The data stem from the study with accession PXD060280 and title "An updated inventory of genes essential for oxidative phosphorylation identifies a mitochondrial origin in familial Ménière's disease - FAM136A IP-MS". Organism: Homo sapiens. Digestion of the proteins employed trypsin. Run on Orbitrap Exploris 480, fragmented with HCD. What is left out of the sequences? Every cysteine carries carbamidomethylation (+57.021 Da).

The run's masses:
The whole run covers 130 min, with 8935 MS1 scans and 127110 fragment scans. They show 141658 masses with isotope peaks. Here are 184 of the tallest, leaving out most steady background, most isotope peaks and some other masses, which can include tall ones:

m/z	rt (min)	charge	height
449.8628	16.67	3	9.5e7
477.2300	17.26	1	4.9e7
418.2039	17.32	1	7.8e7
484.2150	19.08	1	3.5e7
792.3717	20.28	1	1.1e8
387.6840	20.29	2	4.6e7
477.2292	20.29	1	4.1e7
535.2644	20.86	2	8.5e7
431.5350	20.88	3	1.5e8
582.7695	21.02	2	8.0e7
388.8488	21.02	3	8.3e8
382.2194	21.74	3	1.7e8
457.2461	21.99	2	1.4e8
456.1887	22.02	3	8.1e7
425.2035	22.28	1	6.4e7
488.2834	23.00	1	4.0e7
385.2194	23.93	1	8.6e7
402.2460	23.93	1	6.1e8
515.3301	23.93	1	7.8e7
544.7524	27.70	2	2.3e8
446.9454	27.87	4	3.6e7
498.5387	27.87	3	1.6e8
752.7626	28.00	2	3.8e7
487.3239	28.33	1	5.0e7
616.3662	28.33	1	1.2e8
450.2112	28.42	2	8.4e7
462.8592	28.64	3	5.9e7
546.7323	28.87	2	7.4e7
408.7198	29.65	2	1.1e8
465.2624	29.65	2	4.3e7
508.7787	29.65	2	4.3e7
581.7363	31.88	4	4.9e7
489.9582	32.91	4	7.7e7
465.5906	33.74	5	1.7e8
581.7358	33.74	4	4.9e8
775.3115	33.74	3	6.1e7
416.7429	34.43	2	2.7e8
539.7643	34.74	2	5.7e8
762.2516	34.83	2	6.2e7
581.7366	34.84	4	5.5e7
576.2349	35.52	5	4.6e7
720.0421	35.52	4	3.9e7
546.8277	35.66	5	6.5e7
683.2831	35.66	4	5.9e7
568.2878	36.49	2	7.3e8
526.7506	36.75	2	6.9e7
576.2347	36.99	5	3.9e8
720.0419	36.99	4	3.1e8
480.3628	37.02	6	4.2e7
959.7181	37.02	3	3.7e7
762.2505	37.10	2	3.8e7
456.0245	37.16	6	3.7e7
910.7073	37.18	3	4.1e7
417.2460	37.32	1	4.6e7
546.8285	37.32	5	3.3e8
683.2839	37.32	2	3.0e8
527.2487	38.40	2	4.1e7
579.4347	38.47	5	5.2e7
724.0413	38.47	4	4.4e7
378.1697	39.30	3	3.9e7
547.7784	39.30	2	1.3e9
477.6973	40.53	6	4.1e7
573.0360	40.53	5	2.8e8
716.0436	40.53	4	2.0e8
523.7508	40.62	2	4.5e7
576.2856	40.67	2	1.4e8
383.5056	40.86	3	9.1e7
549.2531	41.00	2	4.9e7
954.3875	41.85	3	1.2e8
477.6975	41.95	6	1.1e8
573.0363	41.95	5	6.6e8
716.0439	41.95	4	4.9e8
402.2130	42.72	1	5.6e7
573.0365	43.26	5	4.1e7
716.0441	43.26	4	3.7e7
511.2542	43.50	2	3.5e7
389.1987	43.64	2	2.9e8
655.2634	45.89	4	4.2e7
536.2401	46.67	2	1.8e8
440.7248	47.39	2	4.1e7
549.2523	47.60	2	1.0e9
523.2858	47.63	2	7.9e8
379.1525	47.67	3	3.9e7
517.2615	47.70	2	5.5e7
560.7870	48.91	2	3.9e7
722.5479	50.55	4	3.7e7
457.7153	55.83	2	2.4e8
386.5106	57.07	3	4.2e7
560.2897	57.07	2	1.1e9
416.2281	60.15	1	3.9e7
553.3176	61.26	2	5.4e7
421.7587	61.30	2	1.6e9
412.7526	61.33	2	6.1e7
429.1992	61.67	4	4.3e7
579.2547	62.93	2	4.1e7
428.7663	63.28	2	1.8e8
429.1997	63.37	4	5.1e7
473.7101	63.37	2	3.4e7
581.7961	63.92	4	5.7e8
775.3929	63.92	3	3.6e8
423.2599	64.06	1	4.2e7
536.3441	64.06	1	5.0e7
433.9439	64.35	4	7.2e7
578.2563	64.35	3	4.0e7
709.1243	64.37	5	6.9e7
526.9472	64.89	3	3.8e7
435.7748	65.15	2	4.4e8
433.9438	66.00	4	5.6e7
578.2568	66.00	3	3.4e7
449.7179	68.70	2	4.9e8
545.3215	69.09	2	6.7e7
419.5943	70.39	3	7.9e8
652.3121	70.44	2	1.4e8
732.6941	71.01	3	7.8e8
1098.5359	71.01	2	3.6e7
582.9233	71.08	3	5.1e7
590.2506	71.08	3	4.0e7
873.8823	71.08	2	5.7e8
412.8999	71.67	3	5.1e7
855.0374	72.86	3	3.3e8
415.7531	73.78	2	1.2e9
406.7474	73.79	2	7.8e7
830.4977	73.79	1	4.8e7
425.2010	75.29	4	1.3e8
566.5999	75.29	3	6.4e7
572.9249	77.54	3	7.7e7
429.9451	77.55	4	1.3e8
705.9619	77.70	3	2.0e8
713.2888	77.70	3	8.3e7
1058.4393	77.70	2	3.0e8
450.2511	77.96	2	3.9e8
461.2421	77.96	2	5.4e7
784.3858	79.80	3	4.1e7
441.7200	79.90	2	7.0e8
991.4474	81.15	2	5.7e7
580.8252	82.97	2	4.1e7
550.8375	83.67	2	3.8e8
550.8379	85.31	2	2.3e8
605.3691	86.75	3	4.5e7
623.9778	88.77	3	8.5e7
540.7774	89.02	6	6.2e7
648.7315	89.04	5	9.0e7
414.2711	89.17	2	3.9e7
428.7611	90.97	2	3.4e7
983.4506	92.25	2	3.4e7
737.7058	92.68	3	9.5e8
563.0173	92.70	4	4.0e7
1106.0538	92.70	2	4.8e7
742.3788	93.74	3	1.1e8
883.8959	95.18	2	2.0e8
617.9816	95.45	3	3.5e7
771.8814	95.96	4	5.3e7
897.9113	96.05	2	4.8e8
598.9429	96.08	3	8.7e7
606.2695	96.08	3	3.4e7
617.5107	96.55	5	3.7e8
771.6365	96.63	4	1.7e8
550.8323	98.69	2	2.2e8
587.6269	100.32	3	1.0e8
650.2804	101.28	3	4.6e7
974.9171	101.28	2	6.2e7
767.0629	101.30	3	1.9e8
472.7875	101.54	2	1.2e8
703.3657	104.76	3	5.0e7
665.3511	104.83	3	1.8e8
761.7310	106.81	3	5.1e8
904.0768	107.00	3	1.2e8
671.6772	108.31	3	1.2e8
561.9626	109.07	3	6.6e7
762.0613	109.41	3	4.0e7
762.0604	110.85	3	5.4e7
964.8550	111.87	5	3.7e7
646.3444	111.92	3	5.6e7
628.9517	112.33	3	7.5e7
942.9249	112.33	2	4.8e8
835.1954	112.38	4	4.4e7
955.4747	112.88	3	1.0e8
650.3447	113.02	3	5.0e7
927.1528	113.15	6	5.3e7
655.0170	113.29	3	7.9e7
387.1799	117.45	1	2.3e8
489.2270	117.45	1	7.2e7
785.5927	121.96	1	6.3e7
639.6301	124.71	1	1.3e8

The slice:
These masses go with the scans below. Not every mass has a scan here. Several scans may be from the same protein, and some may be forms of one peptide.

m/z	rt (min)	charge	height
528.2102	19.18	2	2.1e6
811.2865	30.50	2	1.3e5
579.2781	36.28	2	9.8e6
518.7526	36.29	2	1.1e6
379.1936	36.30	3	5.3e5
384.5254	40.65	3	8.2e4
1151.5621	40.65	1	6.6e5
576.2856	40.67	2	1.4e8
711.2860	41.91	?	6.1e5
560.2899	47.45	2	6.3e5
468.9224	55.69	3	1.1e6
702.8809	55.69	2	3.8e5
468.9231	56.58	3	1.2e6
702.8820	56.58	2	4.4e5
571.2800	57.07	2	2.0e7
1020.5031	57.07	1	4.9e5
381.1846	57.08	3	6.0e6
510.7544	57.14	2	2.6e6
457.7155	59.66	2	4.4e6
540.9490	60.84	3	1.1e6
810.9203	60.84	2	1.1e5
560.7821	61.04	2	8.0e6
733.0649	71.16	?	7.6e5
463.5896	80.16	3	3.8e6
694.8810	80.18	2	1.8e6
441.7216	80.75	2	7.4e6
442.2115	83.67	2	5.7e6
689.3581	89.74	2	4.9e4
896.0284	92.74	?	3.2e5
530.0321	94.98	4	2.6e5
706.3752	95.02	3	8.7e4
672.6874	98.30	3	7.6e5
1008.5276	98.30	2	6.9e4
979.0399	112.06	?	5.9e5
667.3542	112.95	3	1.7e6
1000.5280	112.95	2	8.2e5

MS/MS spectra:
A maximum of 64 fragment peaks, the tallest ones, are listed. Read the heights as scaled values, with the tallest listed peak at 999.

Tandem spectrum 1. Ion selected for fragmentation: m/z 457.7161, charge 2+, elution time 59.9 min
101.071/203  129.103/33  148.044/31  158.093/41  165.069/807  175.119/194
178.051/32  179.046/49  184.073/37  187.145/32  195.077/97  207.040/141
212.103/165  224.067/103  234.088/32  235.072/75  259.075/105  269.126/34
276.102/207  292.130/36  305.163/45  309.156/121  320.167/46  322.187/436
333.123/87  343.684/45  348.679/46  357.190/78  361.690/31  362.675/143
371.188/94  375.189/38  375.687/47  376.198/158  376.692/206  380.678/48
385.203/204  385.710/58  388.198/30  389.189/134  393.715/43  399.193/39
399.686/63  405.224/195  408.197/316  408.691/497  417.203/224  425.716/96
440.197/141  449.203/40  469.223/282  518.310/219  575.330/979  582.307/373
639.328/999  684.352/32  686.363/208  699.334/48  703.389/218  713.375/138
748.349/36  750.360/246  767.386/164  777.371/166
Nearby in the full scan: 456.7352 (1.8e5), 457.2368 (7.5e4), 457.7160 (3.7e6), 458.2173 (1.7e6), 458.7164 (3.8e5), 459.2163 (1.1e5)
Leading candidate: M(ox)QGLM(ox)FR
Match confidence: 99%
Next best: none close
Peaks accounted for: Q immonium (101.071); y1-NH3 (158.093); y1 (175.119); b2-CH4SO (212.103); b2-NH3 (259.075); b3-CH4SO (269.126); b2 (276.102); y2-NH3 (305.163); y5^2 (320.167); y2 (322.187); b3 (333.123); y6-NH3^2 (375.687); y3-CH4SO (405.224); internal LM(ox)F (408.197); parent-CH4SO^2 (425.716); parent-NH3^2 (449.203); y3 (469.223); y4-CH4SO (518.310); y5-CH4SO (575.330); y4 (582.307); y5 (639.328); y6-CH4SO (703.389); y6-NH3 (750.360); y6 (767.386)

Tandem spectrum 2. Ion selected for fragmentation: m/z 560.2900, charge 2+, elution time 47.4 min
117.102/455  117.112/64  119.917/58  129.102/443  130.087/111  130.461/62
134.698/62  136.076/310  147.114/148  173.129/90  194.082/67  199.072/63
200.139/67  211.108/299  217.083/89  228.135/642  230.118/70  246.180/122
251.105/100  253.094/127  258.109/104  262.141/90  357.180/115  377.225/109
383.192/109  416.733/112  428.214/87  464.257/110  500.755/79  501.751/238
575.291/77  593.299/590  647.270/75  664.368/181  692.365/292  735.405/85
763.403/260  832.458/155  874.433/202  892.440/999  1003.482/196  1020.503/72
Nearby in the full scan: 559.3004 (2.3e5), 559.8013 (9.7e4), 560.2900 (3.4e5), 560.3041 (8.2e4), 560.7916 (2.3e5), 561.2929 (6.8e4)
Leading candidate: VQEAVESMVK
Match confidence: 99%
Next best: none close
Peaks accounted for: y1-H2O (129.102); y1-NH3 (130.087); y1 (147.114); internal ES-H2O (199.072); a2 (200.139); b2-NH3 (211.108); internal ES (217.083); b2 (228.135); y2 (246.180); internal QE (258.109); b3 (357.180); y3 (377.225); b4 (428.214); y4 (464.257); y9-H2O^2 (501.751); y5-H2O (575.291); y5 (593.299); y6 (692.365); y7 (763.403); y8-H2O (874.433); y8 (892.440); y9-NH3 (1003.482); y9 (1020.503)

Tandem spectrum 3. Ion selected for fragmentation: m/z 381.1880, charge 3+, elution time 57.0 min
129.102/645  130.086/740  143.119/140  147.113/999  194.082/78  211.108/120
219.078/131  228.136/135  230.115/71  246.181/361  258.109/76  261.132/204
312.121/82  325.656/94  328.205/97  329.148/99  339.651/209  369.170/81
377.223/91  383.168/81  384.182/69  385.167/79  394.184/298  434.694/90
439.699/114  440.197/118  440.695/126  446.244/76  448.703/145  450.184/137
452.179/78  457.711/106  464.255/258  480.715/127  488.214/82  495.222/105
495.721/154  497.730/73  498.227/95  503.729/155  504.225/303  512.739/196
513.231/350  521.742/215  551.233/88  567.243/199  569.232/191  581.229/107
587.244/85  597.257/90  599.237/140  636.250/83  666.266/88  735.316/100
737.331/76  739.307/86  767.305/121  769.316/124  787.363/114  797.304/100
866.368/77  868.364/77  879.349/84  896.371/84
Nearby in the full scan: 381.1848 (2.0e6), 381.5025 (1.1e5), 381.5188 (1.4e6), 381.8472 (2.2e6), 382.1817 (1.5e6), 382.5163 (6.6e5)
Compared with scan 2, this peptide measures about 21.98 Da heavier. Shared peaks include that scan's b2, y1, y2, y3 and y4.
Leading candidate: VQEAVESMVK with a sodium ion in place of a proton (+21.982 Da) (unlocalised)
Match confidence: 90%
Next best: none close
Peaks accounted for: y1-H2O (129.102); y1-NH3 (130.086); y1 (147.113); b2-NH3 (211.108); b2 (228.136); y2 (246.181); internal QEA (329.148); y3 (377.223); y4-H2O (446.244); y8-H2O^2 (448.703); y8^2 (457.711); y4 (464.255); y9-H2O^2 (512.739); y9-NH3^2 (513.231); y9^2 (521.742); y5-H2O (597.257); b8-NH3 (879.349); b8 (896.371)

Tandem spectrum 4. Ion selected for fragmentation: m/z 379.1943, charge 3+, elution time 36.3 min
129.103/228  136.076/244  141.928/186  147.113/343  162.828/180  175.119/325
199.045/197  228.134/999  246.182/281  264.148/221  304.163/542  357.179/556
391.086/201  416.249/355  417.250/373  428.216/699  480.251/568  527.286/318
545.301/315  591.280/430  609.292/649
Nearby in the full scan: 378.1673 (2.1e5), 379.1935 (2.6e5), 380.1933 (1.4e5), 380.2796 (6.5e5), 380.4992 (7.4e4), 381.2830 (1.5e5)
Compared with scan 2, the neutral mass is about 16.00 Da heavier. Recurring here: that scan's b2, b3, b4, y1 and y2. Moved by the same mass: scan 2's y4 to 480.251, y5 to 609.292.
Leading candidate: VQEAVESM(ox)VK
Match confidence: 99%
Next best: none close
Peaks accounted for: y1-H2O (129.103); y1 (147.113); b2 (228.134); y2 (246.182); b3 (357.179); y4-CH4SO (416.249); b4 (428.216); y4 (480.251); b5 (527.286); y5-H2O (591.280); y5 (609.292)

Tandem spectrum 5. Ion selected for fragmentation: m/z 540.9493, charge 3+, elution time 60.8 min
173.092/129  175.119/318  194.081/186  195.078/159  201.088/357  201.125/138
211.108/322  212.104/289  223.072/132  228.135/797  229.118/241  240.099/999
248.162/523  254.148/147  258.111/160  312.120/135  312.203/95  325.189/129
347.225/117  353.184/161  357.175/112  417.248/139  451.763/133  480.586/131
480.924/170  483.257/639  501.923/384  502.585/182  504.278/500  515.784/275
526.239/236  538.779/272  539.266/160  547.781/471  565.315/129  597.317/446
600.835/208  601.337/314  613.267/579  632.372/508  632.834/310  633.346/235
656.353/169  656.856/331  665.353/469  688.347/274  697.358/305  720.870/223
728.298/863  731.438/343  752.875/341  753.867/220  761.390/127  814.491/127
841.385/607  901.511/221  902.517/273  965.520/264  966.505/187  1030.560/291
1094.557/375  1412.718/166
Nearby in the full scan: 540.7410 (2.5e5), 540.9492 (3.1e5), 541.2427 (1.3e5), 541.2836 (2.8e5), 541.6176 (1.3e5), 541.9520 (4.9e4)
Relative to scan 4, the neutral mass is about 485.27 Da heavier. Shared peaks include scan 4's b2 and b3. Shifted by that mass: that scan's y1 to 632.372 (y5 here), y2 to 731.438 (y6 here), y4 to 965.520 (y8 here), y5 to 1094.557 (y9 here).
Leading candidate: VQEAVESM(ox)VKSLER
Match confidence: 99%
Next best: none close
Peaks accounted for: y1 (175.119); b2-NH3 (211.108); b2 (228.135); b3 (357.175); y3 (417.248); y8^2 (483.257); y4 (504.278); y9-CH4SO^2 (515.784); y9-H2O^2 (538.779); y9-NH3^2 (539.266); y9^2 (547.781); y10-CH4SO^2 (565.315); y10^2 (597.317); y11-CH4SO^2 (600.835); y5 (632.372); y11^2 (632.834); y12-CH4SO^2 (665.353); y12-H2O^2 (688.347); y12^2 (697.358); y6 (731.438); y13-NH3^2 (752.875); y13^2 (761.390); y8-CH4SO (901.511); y8 (965.520); y9-CH4SO (1030.560); y9 (1094.557)

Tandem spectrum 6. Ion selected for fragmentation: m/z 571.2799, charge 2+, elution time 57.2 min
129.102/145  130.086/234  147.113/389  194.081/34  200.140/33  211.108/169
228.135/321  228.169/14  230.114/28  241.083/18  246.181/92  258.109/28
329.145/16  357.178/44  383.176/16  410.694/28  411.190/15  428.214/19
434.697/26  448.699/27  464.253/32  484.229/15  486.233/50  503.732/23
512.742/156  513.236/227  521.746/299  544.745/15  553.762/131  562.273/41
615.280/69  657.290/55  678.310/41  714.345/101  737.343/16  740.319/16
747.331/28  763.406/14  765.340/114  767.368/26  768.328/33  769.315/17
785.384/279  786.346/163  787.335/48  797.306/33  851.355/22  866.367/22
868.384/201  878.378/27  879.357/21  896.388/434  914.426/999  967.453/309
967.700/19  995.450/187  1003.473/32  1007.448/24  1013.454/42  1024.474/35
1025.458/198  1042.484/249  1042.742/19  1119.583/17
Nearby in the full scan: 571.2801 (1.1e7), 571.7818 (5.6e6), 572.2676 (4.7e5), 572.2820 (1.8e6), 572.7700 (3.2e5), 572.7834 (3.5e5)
The same neutral mass as scan 3, at another charge and at about the same time. Recurring here: that scan's b2, b8, y1, y2, y4 and y9^2.
Leading candidate: VQEAVESMVK, carrying a sodium ion in place of a proton (+21.982 Da) at an undetermined site
Match confidence: 90%
Next best: none close
Peaks accounted for: y1-H2O (129.102); y1-NH3 (130.086); y1 (147.113); a2 (200.140); b2-NH3 (211.108); b2 (228.135); y2-H2O (228.169); internal QE-CO (230.114); y2 (246.181); internal QE (258.109); internal QEA (329.145); b3 (357.178); b4-NH3 (411.190); b4 (428.214); y4 (464.253); y9-H2O^2 (512.742); y9-NH3^2 (513.236); y9^2 (521.746); parent-H2O^2 (562.273); y5 (615.280); b6 (678.310); y6 (714.345); a7 (737.343); b7-H2O (747.331); b7 (765.340); y7-H2O (767.368); y7 (785.384); a8 (868.384); b8-NH3 (879.357); b8 (896.388); y8 (914.426); a9 (967.453); b9 (995.450); y9-H2O (1024.474); y9-NH3 (1025.458); y9 (1042.484)

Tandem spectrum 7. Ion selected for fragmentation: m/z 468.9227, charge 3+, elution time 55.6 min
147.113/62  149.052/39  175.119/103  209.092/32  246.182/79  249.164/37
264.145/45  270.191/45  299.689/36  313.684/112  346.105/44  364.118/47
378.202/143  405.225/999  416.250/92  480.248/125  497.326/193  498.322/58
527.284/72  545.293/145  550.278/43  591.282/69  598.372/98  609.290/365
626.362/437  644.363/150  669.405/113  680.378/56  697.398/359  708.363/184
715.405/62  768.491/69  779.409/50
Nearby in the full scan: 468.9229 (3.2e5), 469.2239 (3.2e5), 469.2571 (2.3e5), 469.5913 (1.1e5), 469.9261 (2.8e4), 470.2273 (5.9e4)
Relative to scan 4, the neutral mass is about 269.19 Da heavier. Recurring here: that scan's y1, y2, y4 and y5. Moved by the same mass: scan 4's b2 to 497.326 (b4 here), b3 to 626.362 (b5 here), b4 to 697.398 (b6 here).
Leading candidate: LRVQEAVESM(ox)VK
Match confidence: 99%
Next best: none close
Peaks accounted for: y1 (147.113); y2 (246.182); b4^2 (249.164); b2 (270.191); b5^2 (313.684); internal ESM(ox)-H2O (346.105); internal ESM(ox) (364.118); y4-CH4SO (416.250); y4 (480.248); b4 (497.326); y5-CH4SO (545.293); y5-H2O (591.282); a5 (598.372); y5 (609.290); b5 (626.362); y6-CH4SO (644.363); a6 (669.405); b6-NH3 (680.378); b6 (697.398); y6 (708.363); y7 (779.409)

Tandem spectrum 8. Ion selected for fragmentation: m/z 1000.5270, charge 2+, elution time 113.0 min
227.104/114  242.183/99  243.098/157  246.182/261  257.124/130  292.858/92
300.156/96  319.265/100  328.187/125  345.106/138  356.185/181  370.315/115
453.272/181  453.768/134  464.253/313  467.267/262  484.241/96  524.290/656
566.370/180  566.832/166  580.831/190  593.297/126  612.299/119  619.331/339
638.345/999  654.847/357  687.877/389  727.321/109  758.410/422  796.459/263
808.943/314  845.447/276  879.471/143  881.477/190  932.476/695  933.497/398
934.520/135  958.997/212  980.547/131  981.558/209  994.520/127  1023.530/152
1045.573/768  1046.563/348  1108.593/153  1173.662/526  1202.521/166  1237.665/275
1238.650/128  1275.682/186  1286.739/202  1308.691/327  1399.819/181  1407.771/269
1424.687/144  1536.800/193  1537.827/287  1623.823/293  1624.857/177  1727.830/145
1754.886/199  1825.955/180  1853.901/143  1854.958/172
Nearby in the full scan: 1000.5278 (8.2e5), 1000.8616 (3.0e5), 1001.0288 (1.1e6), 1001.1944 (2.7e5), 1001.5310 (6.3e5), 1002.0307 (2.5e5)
Compared with scan 2, the neutral mass is about 880.47 Da heavier. Recurring here: that scan's y2, y4 and y5. Moved by the same mass: that scan's b2 to 1108.593 (b9 here), b3 to 1237.665 (b10 here), b4 to 1308.691 (b11 here).
Leading candidate: (ac)-AELQQLRVQEAVESMVK
Match confidence: 99%
Next best: none close
Peaks accounted for: b2 (243.098); y2 (246.182); internal EAV (300.156); a3 (328.187); b3 (356.185); y4 (464.253); b4 (484.241); y5 (593.297); b5 (612.299); b10^2 (619.331); y11^2 (638.345); b11^2 (654.847); y15^2 (879.471); b7 (881.477); b8 (980.547); b9 (1108.593); b10 (1237.665); y11 (1275.682); b11 (1308.691); b12 (1407.771); b13 (1536.800); b14 (1623.823); b15 (1754.886)

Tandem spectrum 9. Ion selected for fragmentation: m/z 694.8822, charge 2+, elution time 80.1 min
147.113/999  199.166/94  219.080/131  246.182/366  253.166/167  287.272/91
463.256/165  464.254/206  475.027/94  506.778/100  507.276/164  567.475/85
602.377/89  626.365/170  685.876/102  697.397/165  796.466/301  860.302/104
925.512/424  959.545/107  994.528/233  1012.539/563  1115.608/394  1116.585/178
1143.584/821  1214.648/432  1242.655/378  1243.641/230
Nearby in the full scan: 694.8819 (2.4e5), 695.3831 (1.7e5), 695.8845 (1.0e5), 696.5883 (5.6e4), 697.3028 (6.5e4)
Against scan 7, the neutral mass is about 16.00 Da lighter. The peaks in common include that scan's b5, b6, y1 and y2. Shifted by that mass: scan 7's y4 to 464.254.
Leading candidate: LRVQEAVESMVK
Match confidence: 99%
Next best: none close
Peaks accounted for: y1 (147.113); internal SM (219.080); y2 (246.182); b2-NH3 (253.166); b8^2 (463.256); y4 (464.254); b9^2 (506.778); b5 (626.365); parent-H2O^2 (685.876); b6 (697.397); b7 (796.466); b8 (925.512); b9-H2O (994.528); b9 (1012.539); b10 (1143.584); b11 (1242.655)

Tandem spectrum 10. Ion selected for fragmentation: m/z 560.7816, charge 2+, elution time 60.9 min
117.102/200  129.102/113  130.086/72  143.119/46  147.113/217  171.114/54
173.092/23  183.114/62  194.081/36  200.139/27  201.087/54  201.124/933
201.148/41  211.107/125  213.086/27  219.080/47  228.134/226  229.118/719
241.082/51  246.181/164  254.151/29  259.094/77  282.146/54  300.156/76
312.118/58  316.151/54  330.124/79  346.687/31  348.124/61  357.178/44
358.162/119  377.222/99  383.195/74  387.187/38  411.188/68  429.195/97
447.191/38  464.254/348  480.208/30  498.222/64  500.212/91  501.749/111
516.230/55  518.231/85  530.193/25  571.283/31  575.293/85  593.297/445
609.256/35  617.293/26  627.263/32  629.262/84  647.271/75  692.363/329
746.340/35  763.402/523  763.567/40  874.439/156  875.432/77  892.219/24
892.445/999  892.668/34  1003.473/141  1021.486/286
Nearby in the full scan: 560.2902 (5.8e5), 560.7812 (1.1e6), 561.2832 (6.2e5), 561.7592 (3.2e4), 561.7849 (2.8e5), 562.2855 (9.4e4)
Compared with scan 2, this peptide measures about 0.98 Da heavier. Shared peaks include scan 2's y1, y2, y3, y4, y5, y6, y7 and y8. Shifted by that mass: that scan's b2 to 229.118, b3 to 358.162, b4 to 429.195, y9 to 1021.486.
Leading candidate: VQ(deam)EAVESMVK
Match confidence: 99%
Next best: none close
Peaks accounted for: y1-H2O (129.102); y1-NH3 (130.086); internal AV-CO (143.119); y1 (147.113); internal AV (171.114); internal EA-CO (173.092); internal EA (201.087); a2 (201.124); b2-H2O (211.107); internal SM (219.080); b2 (229.118); internal Q(deam)E-H2O (241.082); y2 (246.181); internal Q(deam)E (259.094); internal EAV-H2O (282.146); internal EAV (300.156); internal VES (316.151); y6^2 (346.687); internal ESM (348.124); b3 (358.162); y3 (377.222); internal AVES (387.187); b4-H2O (411.188); b4 (429.195); internal VESM (447.191); y4 (464.254); y5-H2O (575.293); y5 (593.297); y6 (692.363); y7 (763.402); y8-H2O (874.439); y8 (892.445); y9-H2O (1003.473); y9 (1021.486)

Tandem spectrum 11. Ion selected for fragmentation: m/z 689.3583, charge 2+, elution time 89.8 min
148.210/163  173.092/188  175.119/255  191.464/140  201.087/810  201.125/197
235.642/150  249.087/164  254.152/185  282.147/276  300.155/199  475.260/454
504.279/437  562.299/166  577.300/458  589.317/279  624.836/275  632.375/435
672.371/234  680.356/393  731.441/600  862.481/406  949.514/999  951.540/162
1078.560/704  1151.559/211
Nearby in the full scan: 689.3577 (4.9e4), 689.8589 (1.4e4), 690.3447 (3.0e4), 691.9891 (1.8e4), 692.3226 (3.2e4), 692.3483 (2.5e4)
Compared with scan 5, this peptide measures about 243.12 Da lighter. Recurring here: that scan's y1, y4, y5 and y6.
Leading candidate: EAVESMVKSLER
Match confidence: 99%
Next best: none close
Peaks accounted for: a2 (173.092); y1 (175.119); b2 (201.087); internal SL (201.125); b3-H2O (282.147); b3 (300.155); y8^2 (475.260); y4 (504.279); y10^2 (589.317); y11^2 (624.836); y5 (632.375); parent-H2O^2 (680.356); y6 (731.441); y7 (862.481); y8 (949.514); y9 (1078.560)

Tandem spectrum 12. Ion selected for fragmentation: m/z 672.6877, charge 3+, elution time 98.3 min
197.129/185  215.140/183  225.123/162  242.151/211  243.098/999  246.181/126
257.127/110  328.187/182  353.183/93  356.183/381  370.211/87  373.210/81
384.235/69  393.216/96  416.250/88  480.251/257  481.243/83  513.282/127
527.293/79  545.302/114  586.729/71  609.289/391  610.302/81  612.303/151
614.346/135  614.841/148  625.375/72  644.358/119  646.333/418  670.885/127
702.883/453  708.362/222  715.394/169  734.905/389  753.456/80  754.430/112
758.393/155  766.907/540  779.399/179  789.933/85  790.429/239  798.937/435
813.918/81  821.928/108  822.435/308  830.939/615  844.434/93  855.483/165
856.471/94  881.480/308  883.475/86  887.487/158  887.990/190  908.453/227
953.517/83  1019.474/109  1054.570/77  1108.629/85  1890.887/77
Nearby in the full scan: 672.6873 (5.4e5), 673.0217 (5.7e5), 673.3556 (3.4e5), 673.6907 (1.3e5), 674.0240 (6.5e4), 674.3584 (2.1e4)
Compared with scan 8, this peptide measures about 16.00 Da heavier. Recurring here: that scan's b2, b3, b5, b7 and y2. Moved by the same mass, divided by the ion's charge: scan 8's y4 to 480.251, y5 to 609.289, y11^2 to 646.333, y15^2 to 887.487.
Leading candidate: (ac)-AELQQLRVQEAVESM(ox)VK
Match confidence: 99%
Next best: none close
Peaks accounted for: internal LQ (242.151); b2 (243.098); y2 (246.181); internal QQ (257.127); a3 (328.187); b3 (356.183); internal LQQ (370.211); internal RVQ (384.235); y3 (393.216); y4-CH4SO (416.250); y4 (480.251); internal RVQE (513.282); y5 (609.289); b5 (612.303); y11^2 (646.333); y12-CH4SO^2 (670.885); y12^2 (702.883); y6 (708.362); y13-NH3^2 (758.393); y13^2 (766.907); y7 (779.399); y14-CH4SO^2 (798.937); y14-H2O^2 (821.928); y14-NH3^2 (822.435); y14^2 (830.939); y15-CH4SO^2 (855.483); b7 (881.480); y15^2 (887.487); y15^2+i (887.990); y8 (908.453); y9-NH3 (1019.474); b9 (1108.629)

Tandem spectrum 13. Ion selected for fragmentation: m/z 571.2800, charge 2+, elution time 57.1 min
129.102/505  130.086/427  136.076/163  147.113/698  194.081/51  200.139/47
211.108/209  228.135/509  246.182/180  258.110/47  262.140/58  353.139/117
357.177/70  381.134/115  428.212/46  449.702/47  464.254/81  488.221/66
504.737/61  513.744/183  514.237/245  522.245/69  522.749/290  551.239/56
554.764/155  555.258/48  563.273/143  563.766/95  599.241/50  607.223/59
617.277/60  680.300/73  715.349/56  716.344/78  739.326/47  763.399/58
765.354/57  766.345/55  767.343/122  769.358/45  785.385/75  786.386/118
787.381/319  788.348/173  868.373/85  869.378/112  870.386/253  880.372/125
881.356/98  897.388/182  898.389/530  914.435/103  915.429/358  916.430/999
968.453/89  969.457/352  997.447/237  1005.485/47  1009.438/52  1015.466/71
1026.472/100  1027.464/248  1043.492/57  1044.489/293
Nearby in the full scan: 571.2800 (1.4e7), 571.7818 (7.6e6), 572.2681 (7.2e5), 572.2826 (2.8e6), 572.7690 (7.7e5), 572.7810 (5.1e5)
The same precursor as scan 6 and at about the same time. Shared peaks include that scan's b2, b3, b4, y1, y2, y4, y7 and y8.
Leading candidate: VQEAVESMVK plus a sodium ion in place of a proton (+21.982 Da), site not determined
Match confidence: 90%
Next best: none close
Peaks accounted for: y1-H2O (129.102); y1-NH3 (130.086); y1 (147.113); a2 (200.139); b2-NH3 (211.108); b2 (228.135); y2 (246.182); b3 (357.177); b4 (428.212); y4 (464.254); y7 (785.385); y8 (914.435)

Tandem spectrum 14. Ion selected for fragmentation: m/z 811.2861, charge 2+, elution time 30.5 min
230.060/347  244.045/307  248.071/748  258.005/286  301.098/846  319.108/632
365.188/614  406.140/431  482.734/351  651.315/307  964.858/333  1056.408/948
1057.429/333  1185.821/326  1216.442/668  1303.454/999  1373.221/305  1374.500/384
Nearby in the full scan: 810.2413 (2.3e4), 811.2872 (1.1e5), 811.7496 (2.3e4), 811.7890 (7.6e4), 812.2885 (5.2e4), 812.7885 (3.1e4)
Leading candidate: not identified

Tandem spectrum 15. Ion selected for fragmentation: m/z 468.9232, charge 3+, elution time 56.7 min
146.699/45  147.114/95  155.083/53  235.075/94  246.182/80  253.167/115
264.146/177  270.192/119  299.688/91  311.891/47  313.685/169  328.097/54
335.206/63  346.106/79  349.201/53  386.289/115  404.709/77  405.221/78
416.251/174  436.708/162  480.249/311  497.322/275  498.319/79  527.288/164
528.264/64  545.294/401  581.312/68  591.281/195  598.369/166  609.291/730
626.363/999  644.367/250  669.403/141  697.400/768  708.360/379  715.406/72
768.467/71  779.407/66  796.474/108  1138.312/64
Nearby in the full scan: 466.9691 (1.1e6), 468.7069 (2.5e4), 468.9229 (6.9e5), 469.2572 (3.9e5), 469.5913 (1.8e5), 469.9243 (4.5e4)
The same precursor as scan 7. The peaks in common include scan 7's b5^2, b6, y1, y2, y4, y5, y6 and y7.
Leading candidate: LRVQEAVESM(ox)VK
Match confidence: 99%
Next best: none close
Peaks accounted for: y1 (147.114); internal SM(ox) (235.075); y2 (246.182); b2-NH3 (253.167); b2 (270.192); b5^2 (313.685); b6^2 (349.201); y4-CH4SO (416.251); y4 (480.249); b4 (497.322); y5-CH4SO (545.294); y5-H2O (591.281); a5 (598.369); y5 (609.291); b5 (626.363); a6 (669.403); b6 (697.400); y6 (708.360); y7 (779.407); b7 (796.474)

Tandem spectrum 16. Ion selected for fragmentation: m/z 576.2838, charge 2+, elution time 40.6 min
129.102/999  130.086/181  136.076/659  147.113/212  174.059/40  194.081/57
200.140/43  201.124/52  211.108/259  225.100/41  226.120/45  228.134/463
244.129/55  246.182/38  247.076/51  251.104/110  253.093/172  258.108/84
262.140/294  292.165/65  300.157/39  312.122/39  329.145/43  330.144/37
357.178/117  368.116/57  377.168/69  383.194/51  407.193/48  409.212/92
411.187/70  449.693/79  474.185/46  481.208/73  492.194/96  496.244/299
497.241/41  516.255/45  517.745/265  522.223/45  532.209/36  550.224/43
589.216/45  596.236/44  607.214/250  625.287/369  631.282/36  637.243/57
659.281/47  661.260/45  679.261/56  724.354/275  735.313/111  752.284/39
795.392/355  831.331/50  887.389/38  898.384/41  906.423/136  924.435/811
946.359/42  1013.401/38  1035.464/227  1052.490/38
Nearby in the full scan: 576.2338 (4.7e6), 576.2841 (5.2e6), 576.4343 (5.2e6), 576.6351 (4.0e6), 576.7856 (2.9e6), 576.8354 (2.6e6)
Compared with scan 2, the neutral mass is about 31.99 Da heavier. Shared peaks include that scan's b2, b3, y1 and y2. Shifted by that mass: scan 2's y3 to 409.212, y4 to 496.244, y5 to 625.287, y6 to 724.354, y7 to 795.392.
Leading candidate: VQEAVESM(diox)VK
Match confidence: 90%
Next best: none close
Peaks accounted for: y1-H2O (129.102); y1-NH3 (130.086); y1 (147.113); a2 (200.140); b2-NH3 (211.108); b2 (228.134); y2 (246.182); internal QE (258.108); internal EAV (300.157); internal QEA (329.145); b3 (357.178); y3 (409.212); b4-NH3 (411.187); y4 (496.244); y9-H2O^2 (517.745); y5 (625.287); y6 (724.354); y7 (795.392); y8-H2O (906.423); y8 (924.435); y9-NH3 (1035.464); y9 (1052.490)

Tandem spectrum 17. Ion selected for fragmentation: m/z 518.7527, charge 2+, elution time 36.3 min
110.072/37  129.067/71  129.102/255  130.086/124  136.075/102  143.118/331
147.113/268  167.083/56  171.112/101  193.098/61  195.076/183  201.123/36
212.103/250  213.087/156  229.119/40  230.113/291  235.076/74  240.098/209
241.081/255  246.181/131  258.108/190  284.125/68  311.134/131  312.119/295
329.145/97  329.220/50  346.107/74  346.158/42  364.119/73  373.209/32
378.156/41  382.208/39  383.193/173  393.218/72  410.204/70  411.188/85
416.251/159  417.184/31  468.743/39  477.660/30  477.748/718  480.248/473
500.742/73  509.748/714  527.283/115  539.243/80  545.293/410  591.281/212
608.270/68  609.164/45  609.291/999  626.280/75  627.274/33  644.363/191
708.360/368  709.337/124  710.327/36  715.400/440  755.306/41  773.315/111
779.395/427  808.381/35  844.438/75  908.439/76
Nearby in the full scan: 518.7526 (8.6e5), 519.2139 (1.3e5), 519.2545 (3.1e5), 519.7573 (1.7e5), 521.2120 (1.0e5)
Relative to scan 4, this peptide measures about 99.07 Da lighter. The two peak together, so the shorter may have broken off the longer in the ion source. The peaks in common include that scan's y1, y2, y4 and y5. Shifted by that mass: scan 4's b3 to 258.108 (b2 here), b4 to 329.145 (b3 here).
Leading candidate: QEAVESM(ox)VK
Match confidence: 99%
Next best: none close
Peaks accounted for: y1-H2O (129.102); y1-NH3 (130.086); internal AV-CO (143.118); y1 (147.113); internal AV (171.112); internal VE-CO (201.123); internal VE (229.119); a2 (230.113); internal SM(ox) (235.076); b2-H2O (240.098); b2-NH3 (241.081); y2 (246.181); b2 (258.108); b3-H2O (311.134); b3-NH3 (312.119); b3 (329.145); y3-CH4SO (329.220); internal ESM(ox)-H2O (346.107); internal ESM(ox) (364.119); y3 (393.218); b4-H2O (410.204); b4-NH3 (411.188); y4-CH4SO (416.251); y4 (480.248); parent-H2O^2 (509.748); b5-H2O (539.243); y5-CH4SO (545.293); y5-H2O (591.281); y5 (609.291); b6-H2O (626.280); y6-CH4SO (644.363); y6 (708.360); y7-CH4SO (715.400); b7-H2O (773.315); y7 (779.395); y8-CH4SO (844.438); y8 (908.439)

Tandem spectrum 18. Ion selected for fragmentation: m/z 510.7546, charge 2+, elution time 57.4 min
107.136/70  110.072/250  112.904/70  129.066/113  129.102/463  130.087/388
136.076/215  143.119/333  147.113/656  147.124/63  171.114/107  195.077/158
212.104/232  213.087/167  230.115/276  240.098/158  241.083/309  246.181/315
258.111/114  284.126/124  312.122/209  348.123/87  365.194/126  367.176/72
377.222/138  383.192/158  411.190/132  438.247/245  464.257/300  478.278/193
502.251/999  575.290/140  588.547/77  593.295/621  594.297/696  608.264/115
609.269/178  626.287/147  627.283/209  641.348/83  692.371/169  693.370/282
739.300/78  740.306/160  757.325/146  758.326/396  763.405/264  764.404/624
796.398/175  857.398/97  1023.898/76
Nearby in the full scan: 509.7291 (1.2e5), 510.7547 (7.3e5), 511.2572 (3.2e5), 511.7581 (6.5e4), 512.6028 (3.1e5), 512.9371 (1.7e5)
Against scan 17, this peptide measures about 16.00 Da lighter. Shared peaks include scan 17's b2, y1 and y2. Moved by the same mass: scan 17's y3 to 377.222, y4 to 464.257, y5 to 593.295, y6 to 692.371, y7 to 763.405.
Leading candidate: QEAVESMVK
Match confidence: 99%
Next best: none close
Peaks accounted for: y1-H2O (129.102); y1-NH3 (130.087); internal AV-CO (143.119); y1 (147.113); internal AV (171.114); a2 (230.115); b2-H2O (240.098); b2-NH3 (241.083); y2 (246.181); b2 (258.111); b3-NH3 (312.122); internal ESM (348.123); y3 (377.222); b4-NH3 (411.190); y4 (464.257); parent-NH3^2 (502.251); y5-H2O (575.290); y5 (593.295); b6-H2O (626.287); y6 (692.371); b7-H2O (757.325); y7 (763.405)

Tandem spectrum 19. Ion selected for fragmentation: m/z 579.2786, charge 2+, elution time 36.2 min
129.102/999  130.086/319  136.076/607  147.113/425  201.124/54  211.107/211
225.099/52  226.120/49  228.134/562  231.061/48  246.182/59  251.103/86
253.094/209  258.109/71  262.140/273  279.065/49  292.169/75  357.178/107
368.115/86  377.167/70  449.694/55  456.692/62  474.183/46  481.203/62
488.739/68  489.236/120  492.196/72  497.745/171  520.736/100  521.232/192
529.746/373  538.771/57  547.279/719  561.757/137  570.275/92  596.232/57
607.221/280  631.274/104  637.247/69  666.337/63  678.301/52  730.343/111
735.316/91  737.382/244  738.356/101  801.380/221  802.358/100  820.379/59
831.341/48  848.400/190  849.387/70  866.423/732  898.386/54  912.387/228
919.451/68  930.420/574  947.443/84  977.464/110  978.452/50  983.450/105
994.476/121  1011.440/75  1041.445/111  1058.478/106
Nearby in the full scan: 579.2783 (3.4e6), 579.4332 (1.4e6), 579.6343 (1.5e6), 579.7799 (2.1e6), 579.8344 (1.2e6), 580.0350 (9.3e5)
Against scan 13, this peptide measures about 16.00 Da heavier. Recurring here: that scan's b2, b3, y1 and y2. Moved by the same mass: scan 13's y7 to 801.380, y8 to 930.420.
Leading candidate: VQEAVESM(ox)VK with a sodium ion in place of a proton (+21.982 Da); the site is not settled
Match confidence: 90%
Next best: none close
Peaks accounted for: y1-H2O (129.102); y1-NH3 (130.086); y1 (147.113); b2-NH3 (211.107); b2 (228.134); y2 (246.182); b3 (357.178); y9-CH4SO^2 (497.745); y9-H2O^2 (520.736); y9-NH3^2 (521.232); y9^2 (529.746); parent-CH4SO^2 (547.279); parent-H2O^2 (570.275); y5 (631.274); b6 (678.301); y6 (730.343); y7-CH4SO (737.382); y7 (801.380); y8-CH4SO (866.423); b8 (912.387); y8 (930.420); b9-CH4SO (947.443); a9 (983.450); y9-CH4SO (994.476); b9 (1011.440); y9-NH3 (1041.445); y9 (1058.478)

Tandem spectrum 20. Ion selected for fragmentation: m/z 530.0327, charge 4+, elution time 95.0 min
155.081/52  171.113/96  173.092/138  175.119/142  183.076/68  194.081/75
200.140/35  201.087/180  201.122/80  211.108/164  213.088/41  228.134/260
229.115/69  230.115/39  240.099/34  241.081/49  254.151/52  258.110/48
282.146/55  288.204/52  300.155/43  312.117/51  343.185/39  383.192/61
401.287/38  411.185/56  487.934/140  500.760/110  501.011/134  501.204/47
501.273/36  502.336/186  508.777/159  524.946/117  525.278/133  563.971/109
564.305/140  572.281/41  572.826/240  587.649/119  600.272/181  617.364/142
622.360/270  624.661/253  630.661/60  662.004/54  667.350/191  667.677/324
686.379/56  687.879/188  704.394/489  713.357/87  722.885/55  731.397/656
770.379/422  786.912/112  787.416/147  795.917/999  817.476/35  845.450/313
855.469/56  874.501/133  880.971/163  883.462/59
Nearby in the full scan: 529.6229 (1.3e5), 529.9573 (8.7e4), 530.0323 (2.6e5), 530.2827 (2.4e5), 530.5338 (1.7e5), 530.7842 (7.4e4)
Relative to scan 5, this peptide measures about 496.28 Da heavier. Shared peaks include scan 5's b2 and y1. Moved by the same mass, divided by the ion's charge: that scan's y8^2 to 731.397 (y12^2 here), y9^2 to 795.917 (y13^2 here), y10^2 to 845.450 (y14^2 here), y11^2 to 880.971 (y15^2 here).
Leading candidate: VQEAVESMVKSLERENIR
Match confidence: 99%
Next best: none close
Peaks accounted for: internal AV (171.113); internal EA-CO (173.092); y1 (175.119); internal EA-H2O (183.076); a2 (200.140); internal EA (201.087); internal SL (201.122); b2-NH3 (211.108); b2 (228.134); internal QE-CO (230.115); internal QE-H2O (240.099); internal QE (258.110); internal EAV-H2O (282.146); y2 (288.204); internal EAV (300.155); b4-NH3 (411.185); y12^3 (487.934); y8^2 (508.777); y14^3 (563.971); y14^3+i (564.305); y9^2 (572.826); y15^3 (587.649); y10^2 (622.360); y16^3 (630.661); y11^2 (687.879); y12-NH3^2 (722.885); y12^2 (731.397); y13-H2O^2 (786.912); y13-H2O^2+i (787.416); y13^2 (795.917); y14^2 (845.450); y15^2 (880.971)
Probable second peptide in the scan: NDRDVLGISDTLIR, charge 3, m/z 529.62; its peaks: y3 (401.287); b4 (501.204); y4 (502.336); b5 (600.272); y5 (617.364); y6 (704.394); b6 (713.357); b7 (770.379); y7 (817.476); y8 (874.501); b8 (883.462)

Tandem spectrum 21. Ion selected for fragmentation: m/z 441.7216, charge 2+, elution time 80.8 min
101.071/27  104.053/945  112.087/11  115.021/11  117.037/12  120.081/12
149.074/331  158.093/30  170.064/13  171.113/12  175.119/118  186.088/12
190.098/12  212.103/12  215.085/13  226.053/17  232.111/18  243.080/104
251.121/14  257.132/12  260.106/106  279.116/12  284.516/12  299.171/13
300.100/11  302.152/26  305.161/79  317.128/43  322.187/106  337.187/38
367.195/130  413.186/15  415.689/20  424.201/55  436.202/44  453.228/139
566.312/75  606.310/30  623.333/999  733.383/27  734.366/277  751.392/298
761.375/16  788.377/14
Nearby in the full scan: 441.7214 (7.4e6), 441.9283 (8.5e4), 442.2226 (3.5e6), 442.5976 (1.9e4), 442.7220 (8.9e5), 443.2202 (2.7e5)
Leading candidate: MQGLMFR
Match confidence: 99%
Next best: none close
Peaks accounted for: Q immonium (101.071); M immonium (104.053); R-NH3 immonium (112.087); F immonium (120.081); y1-NH3 (158.093); internal GL (171.113); y1 (175.119); internal QG (186.088); a2 (232.111); b2-NH3 (243.080); internal MF-CO (251.121); b2 (260.106); internal MF (279.116); internal QGL (299.171); b3-NH3 (300.100); internal GLM (302.152); y2-NH3 (305.161); b3 (317.128); y2 (322.187); b4-NH3 (413.186); y3-NH3 (436.202); y3 (453.228); y4 (566.312); y5-NH3 (606.310); y5 (623.333); y6-NH3 (734.366); y6 (751.392)

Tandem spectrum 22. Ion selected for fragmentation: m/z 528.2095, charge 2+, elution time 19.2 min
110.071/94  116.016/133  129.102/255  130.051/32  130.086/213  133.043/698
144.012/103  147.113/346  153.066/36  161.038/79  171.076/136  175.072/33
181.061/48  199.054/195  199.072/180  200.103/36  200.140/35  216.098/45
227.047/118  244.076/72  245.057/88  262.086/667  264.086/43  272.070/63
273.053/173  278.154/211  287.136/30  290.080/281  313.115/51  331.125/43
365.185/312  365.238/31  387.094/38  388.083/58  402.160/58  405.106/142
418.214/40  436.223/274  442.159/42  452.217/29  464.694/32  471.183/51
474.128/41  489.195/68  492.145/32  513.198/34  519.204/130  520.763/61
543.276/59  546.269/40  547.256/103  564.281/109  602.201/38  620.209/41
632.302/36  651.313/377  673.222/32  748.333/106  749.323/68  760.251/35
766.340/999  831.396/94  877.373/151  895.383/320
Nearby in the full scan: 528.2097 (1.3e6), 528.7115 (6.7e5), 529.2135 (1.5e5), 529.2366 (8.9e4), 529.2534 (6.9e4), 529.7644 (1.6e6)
Leading candidate: CEDSQASMK
Match confidence: 99%
Next best: none close
Peaks accounted for: y1-H2O (129.102); y1-NH3 (130.086); a1 (133.043); y1 (147.113); internal QA (200.103); internal SQ (216.098); a2 (262.086); b2-H2O (272.070); y2 (278.154); internal SQA (287.136); b2 (290.080); internal DSQ-H2O (313.115); internal DSQ (331.125); y3 (365.185); b3-H2O (387.094); internal DSQA (402.160); b3 (405.106); y4-H2O (418.214); y4 (436.223); b4-H2O (474.128); b4 (492.145); parent-H2O^2 (519.204); y5-H2O (546.269); y5-NH3 (547.256); y5 (564.281); y6 (651.313); b6-H2O (673.222); y7-H2O (748.333); b7-H2O (760.251); y7 (766.340); y8-H2O (877.373); y8 (895.383)

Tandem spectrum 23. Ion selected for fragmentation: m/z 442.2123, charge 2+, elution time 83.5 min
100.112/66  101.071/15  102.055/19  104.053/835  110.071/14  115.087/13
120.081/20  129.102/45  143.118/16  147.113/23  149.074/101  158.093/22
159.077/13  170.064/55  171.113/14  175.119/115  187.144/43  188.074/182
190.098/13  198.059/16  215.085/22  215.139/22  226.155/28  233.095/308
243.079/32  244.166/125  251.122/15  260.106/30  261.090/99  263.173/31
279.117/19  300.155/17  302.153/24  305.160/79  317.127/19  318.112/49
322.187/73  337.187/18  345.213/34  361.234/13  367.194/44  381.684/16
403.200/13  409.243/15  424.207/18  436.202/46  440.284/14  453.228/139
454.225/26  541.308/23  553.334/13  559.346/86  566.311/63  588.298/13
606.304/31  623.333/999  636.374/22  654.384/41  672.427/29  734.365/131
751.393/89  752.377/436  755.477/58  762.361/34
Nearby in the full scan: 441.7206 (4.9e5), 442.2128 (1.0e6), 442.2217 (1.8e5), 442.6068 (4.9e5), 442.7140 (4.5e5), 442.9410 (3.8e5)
Against scan 21, the neutral mass is about 0.98 Da heavier. Recurring here: that scan's y1, y2, y3, y4 and y5. Shifted by that mass: that scan's b2 to 261.090, b3 to 318.112, y6 to 752.377.
Leading candidate: MQ(deam)GLMFR
Match confidence: 98%
Next best: none close
Peaks accounted for: M immonium (104.053); F immonium (120.081); internal GL-CO (143.118); y1-NH3 (158.093); internal GL (171.113); y1 (175.119); a2 (233.095); b2-H2O (243.079); internal MF-CO (251.122); b2 (261.090); internal MF (279.117); internal Q(deam)GL (300.155); internal GLM (302.153); y2-NH3 (305.160); b3 (318.112); y2 (322.187); y3-NH3 (436.202); y3 (453.228); y4 (566.311); y5-NH3 (606.304); y5 (623.333); y6 (752.377)

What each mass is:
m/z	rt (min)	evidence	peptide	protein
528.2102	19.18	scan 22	CEDSQASMK	FAM136A
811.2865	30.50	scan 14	unassigned	-
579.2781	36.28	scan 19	VQEAVESM(ox)VK plus a sodium ion in place of a proton (+21.982 Da), site not determined	FAM136A
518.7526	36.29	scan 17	QEAVESM(ox)VK	FAM136A
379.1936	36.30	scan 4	VQEAVESM(ox)VK	FAM136A
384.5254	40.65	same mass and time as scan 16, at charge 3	VQEAVESM(diox)VK	FAM136A
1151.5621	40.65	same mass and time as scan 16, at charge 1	VQEAVESM(diox)VK	FAM136A
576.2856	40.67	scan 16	VQEAVESM(diox)VK	FAM136A
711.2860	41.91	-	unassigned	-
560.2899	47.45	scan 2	VQEAVESMVK	FAM136A
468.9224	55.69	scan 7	LRVQEAVESM(ox)VK	FAM136A
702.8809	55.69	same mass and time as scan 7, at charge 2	LRVQEAVESM(ox)VK	FAM136A
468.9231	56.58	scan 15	LRVQEAVESM(ox)VK	FAM136A
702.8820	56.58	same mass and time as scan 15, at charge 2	LRVQEAVESM(ox)VK	FAM136A
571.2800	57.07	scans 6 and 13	VQEAVESMVK, carrying a sodium ion in place of a proton (+21.982 Da) at an undetermined site	FAM136A
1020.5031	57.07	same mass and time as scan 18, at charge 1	QEAVESMVK	FAM136A
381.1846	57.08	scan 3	VQEAVESMVK, carrying a sodium ion in place of a proton (+21.982 Da) at an undetermined site	FAM136A
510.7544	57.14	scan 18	QEAVESMVK	FAM136A
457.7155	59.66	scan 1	M(ox)QGLM(ox)FR	FAM136A
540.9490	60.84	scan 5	VQEAVESM(ox)VKSLER	FAM136A
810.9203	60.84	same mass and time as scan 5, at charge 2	VQEAVESM(ox)VKSLER	FAM136A
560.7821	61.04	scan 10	VQ(deam)EAVESMVK	FAM136A
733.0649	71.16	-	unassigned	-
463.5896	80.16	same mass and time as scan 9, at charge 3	LRVQEAVESMVK	FAM136A
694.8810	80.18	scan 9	LRVQEAVESMVK	FAM136A
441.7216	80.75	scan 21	MQGLMFR	FAM136A
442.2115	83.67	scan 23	MQ(deam)GLMFR	FAM136A
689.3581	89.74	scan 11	EAVESMVKSLER	FAM136A
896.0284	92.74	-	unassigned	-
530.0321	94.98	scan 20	VQEAVESMVKSLERENIR	FAM136A
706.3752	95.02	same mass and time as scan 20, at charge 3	VQEAVESMVKSLERENIR	FAM136A
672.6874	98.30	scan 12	(ac)-AELQQLRVQEAVESM(ox)VK	FAM136A
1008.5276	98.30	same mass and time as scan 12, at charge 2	(ac)-AELQQLRVQEAVESM(ox)VK	FAM136A
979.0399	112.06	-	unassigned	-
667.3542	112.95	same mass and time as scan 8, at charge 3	(ac)-AELQQLRVQEAVESMVK	FAM136A
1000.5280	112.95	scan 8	(ac)-AELQQLRVQEAVESMVK	FAM136A

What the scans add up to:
- Scans 1, 2, 3, 4, 5, 6, 7, 8, 9, 10, 11, 12, 13, 15, 16, 17, 18, 19, 20, 21, 22 and 23: 9 peptides of Protein FAM136A (FAM136A, Q96C01). These scans cover residues 2-26, 28-34 and 40-48 of its 138 residues.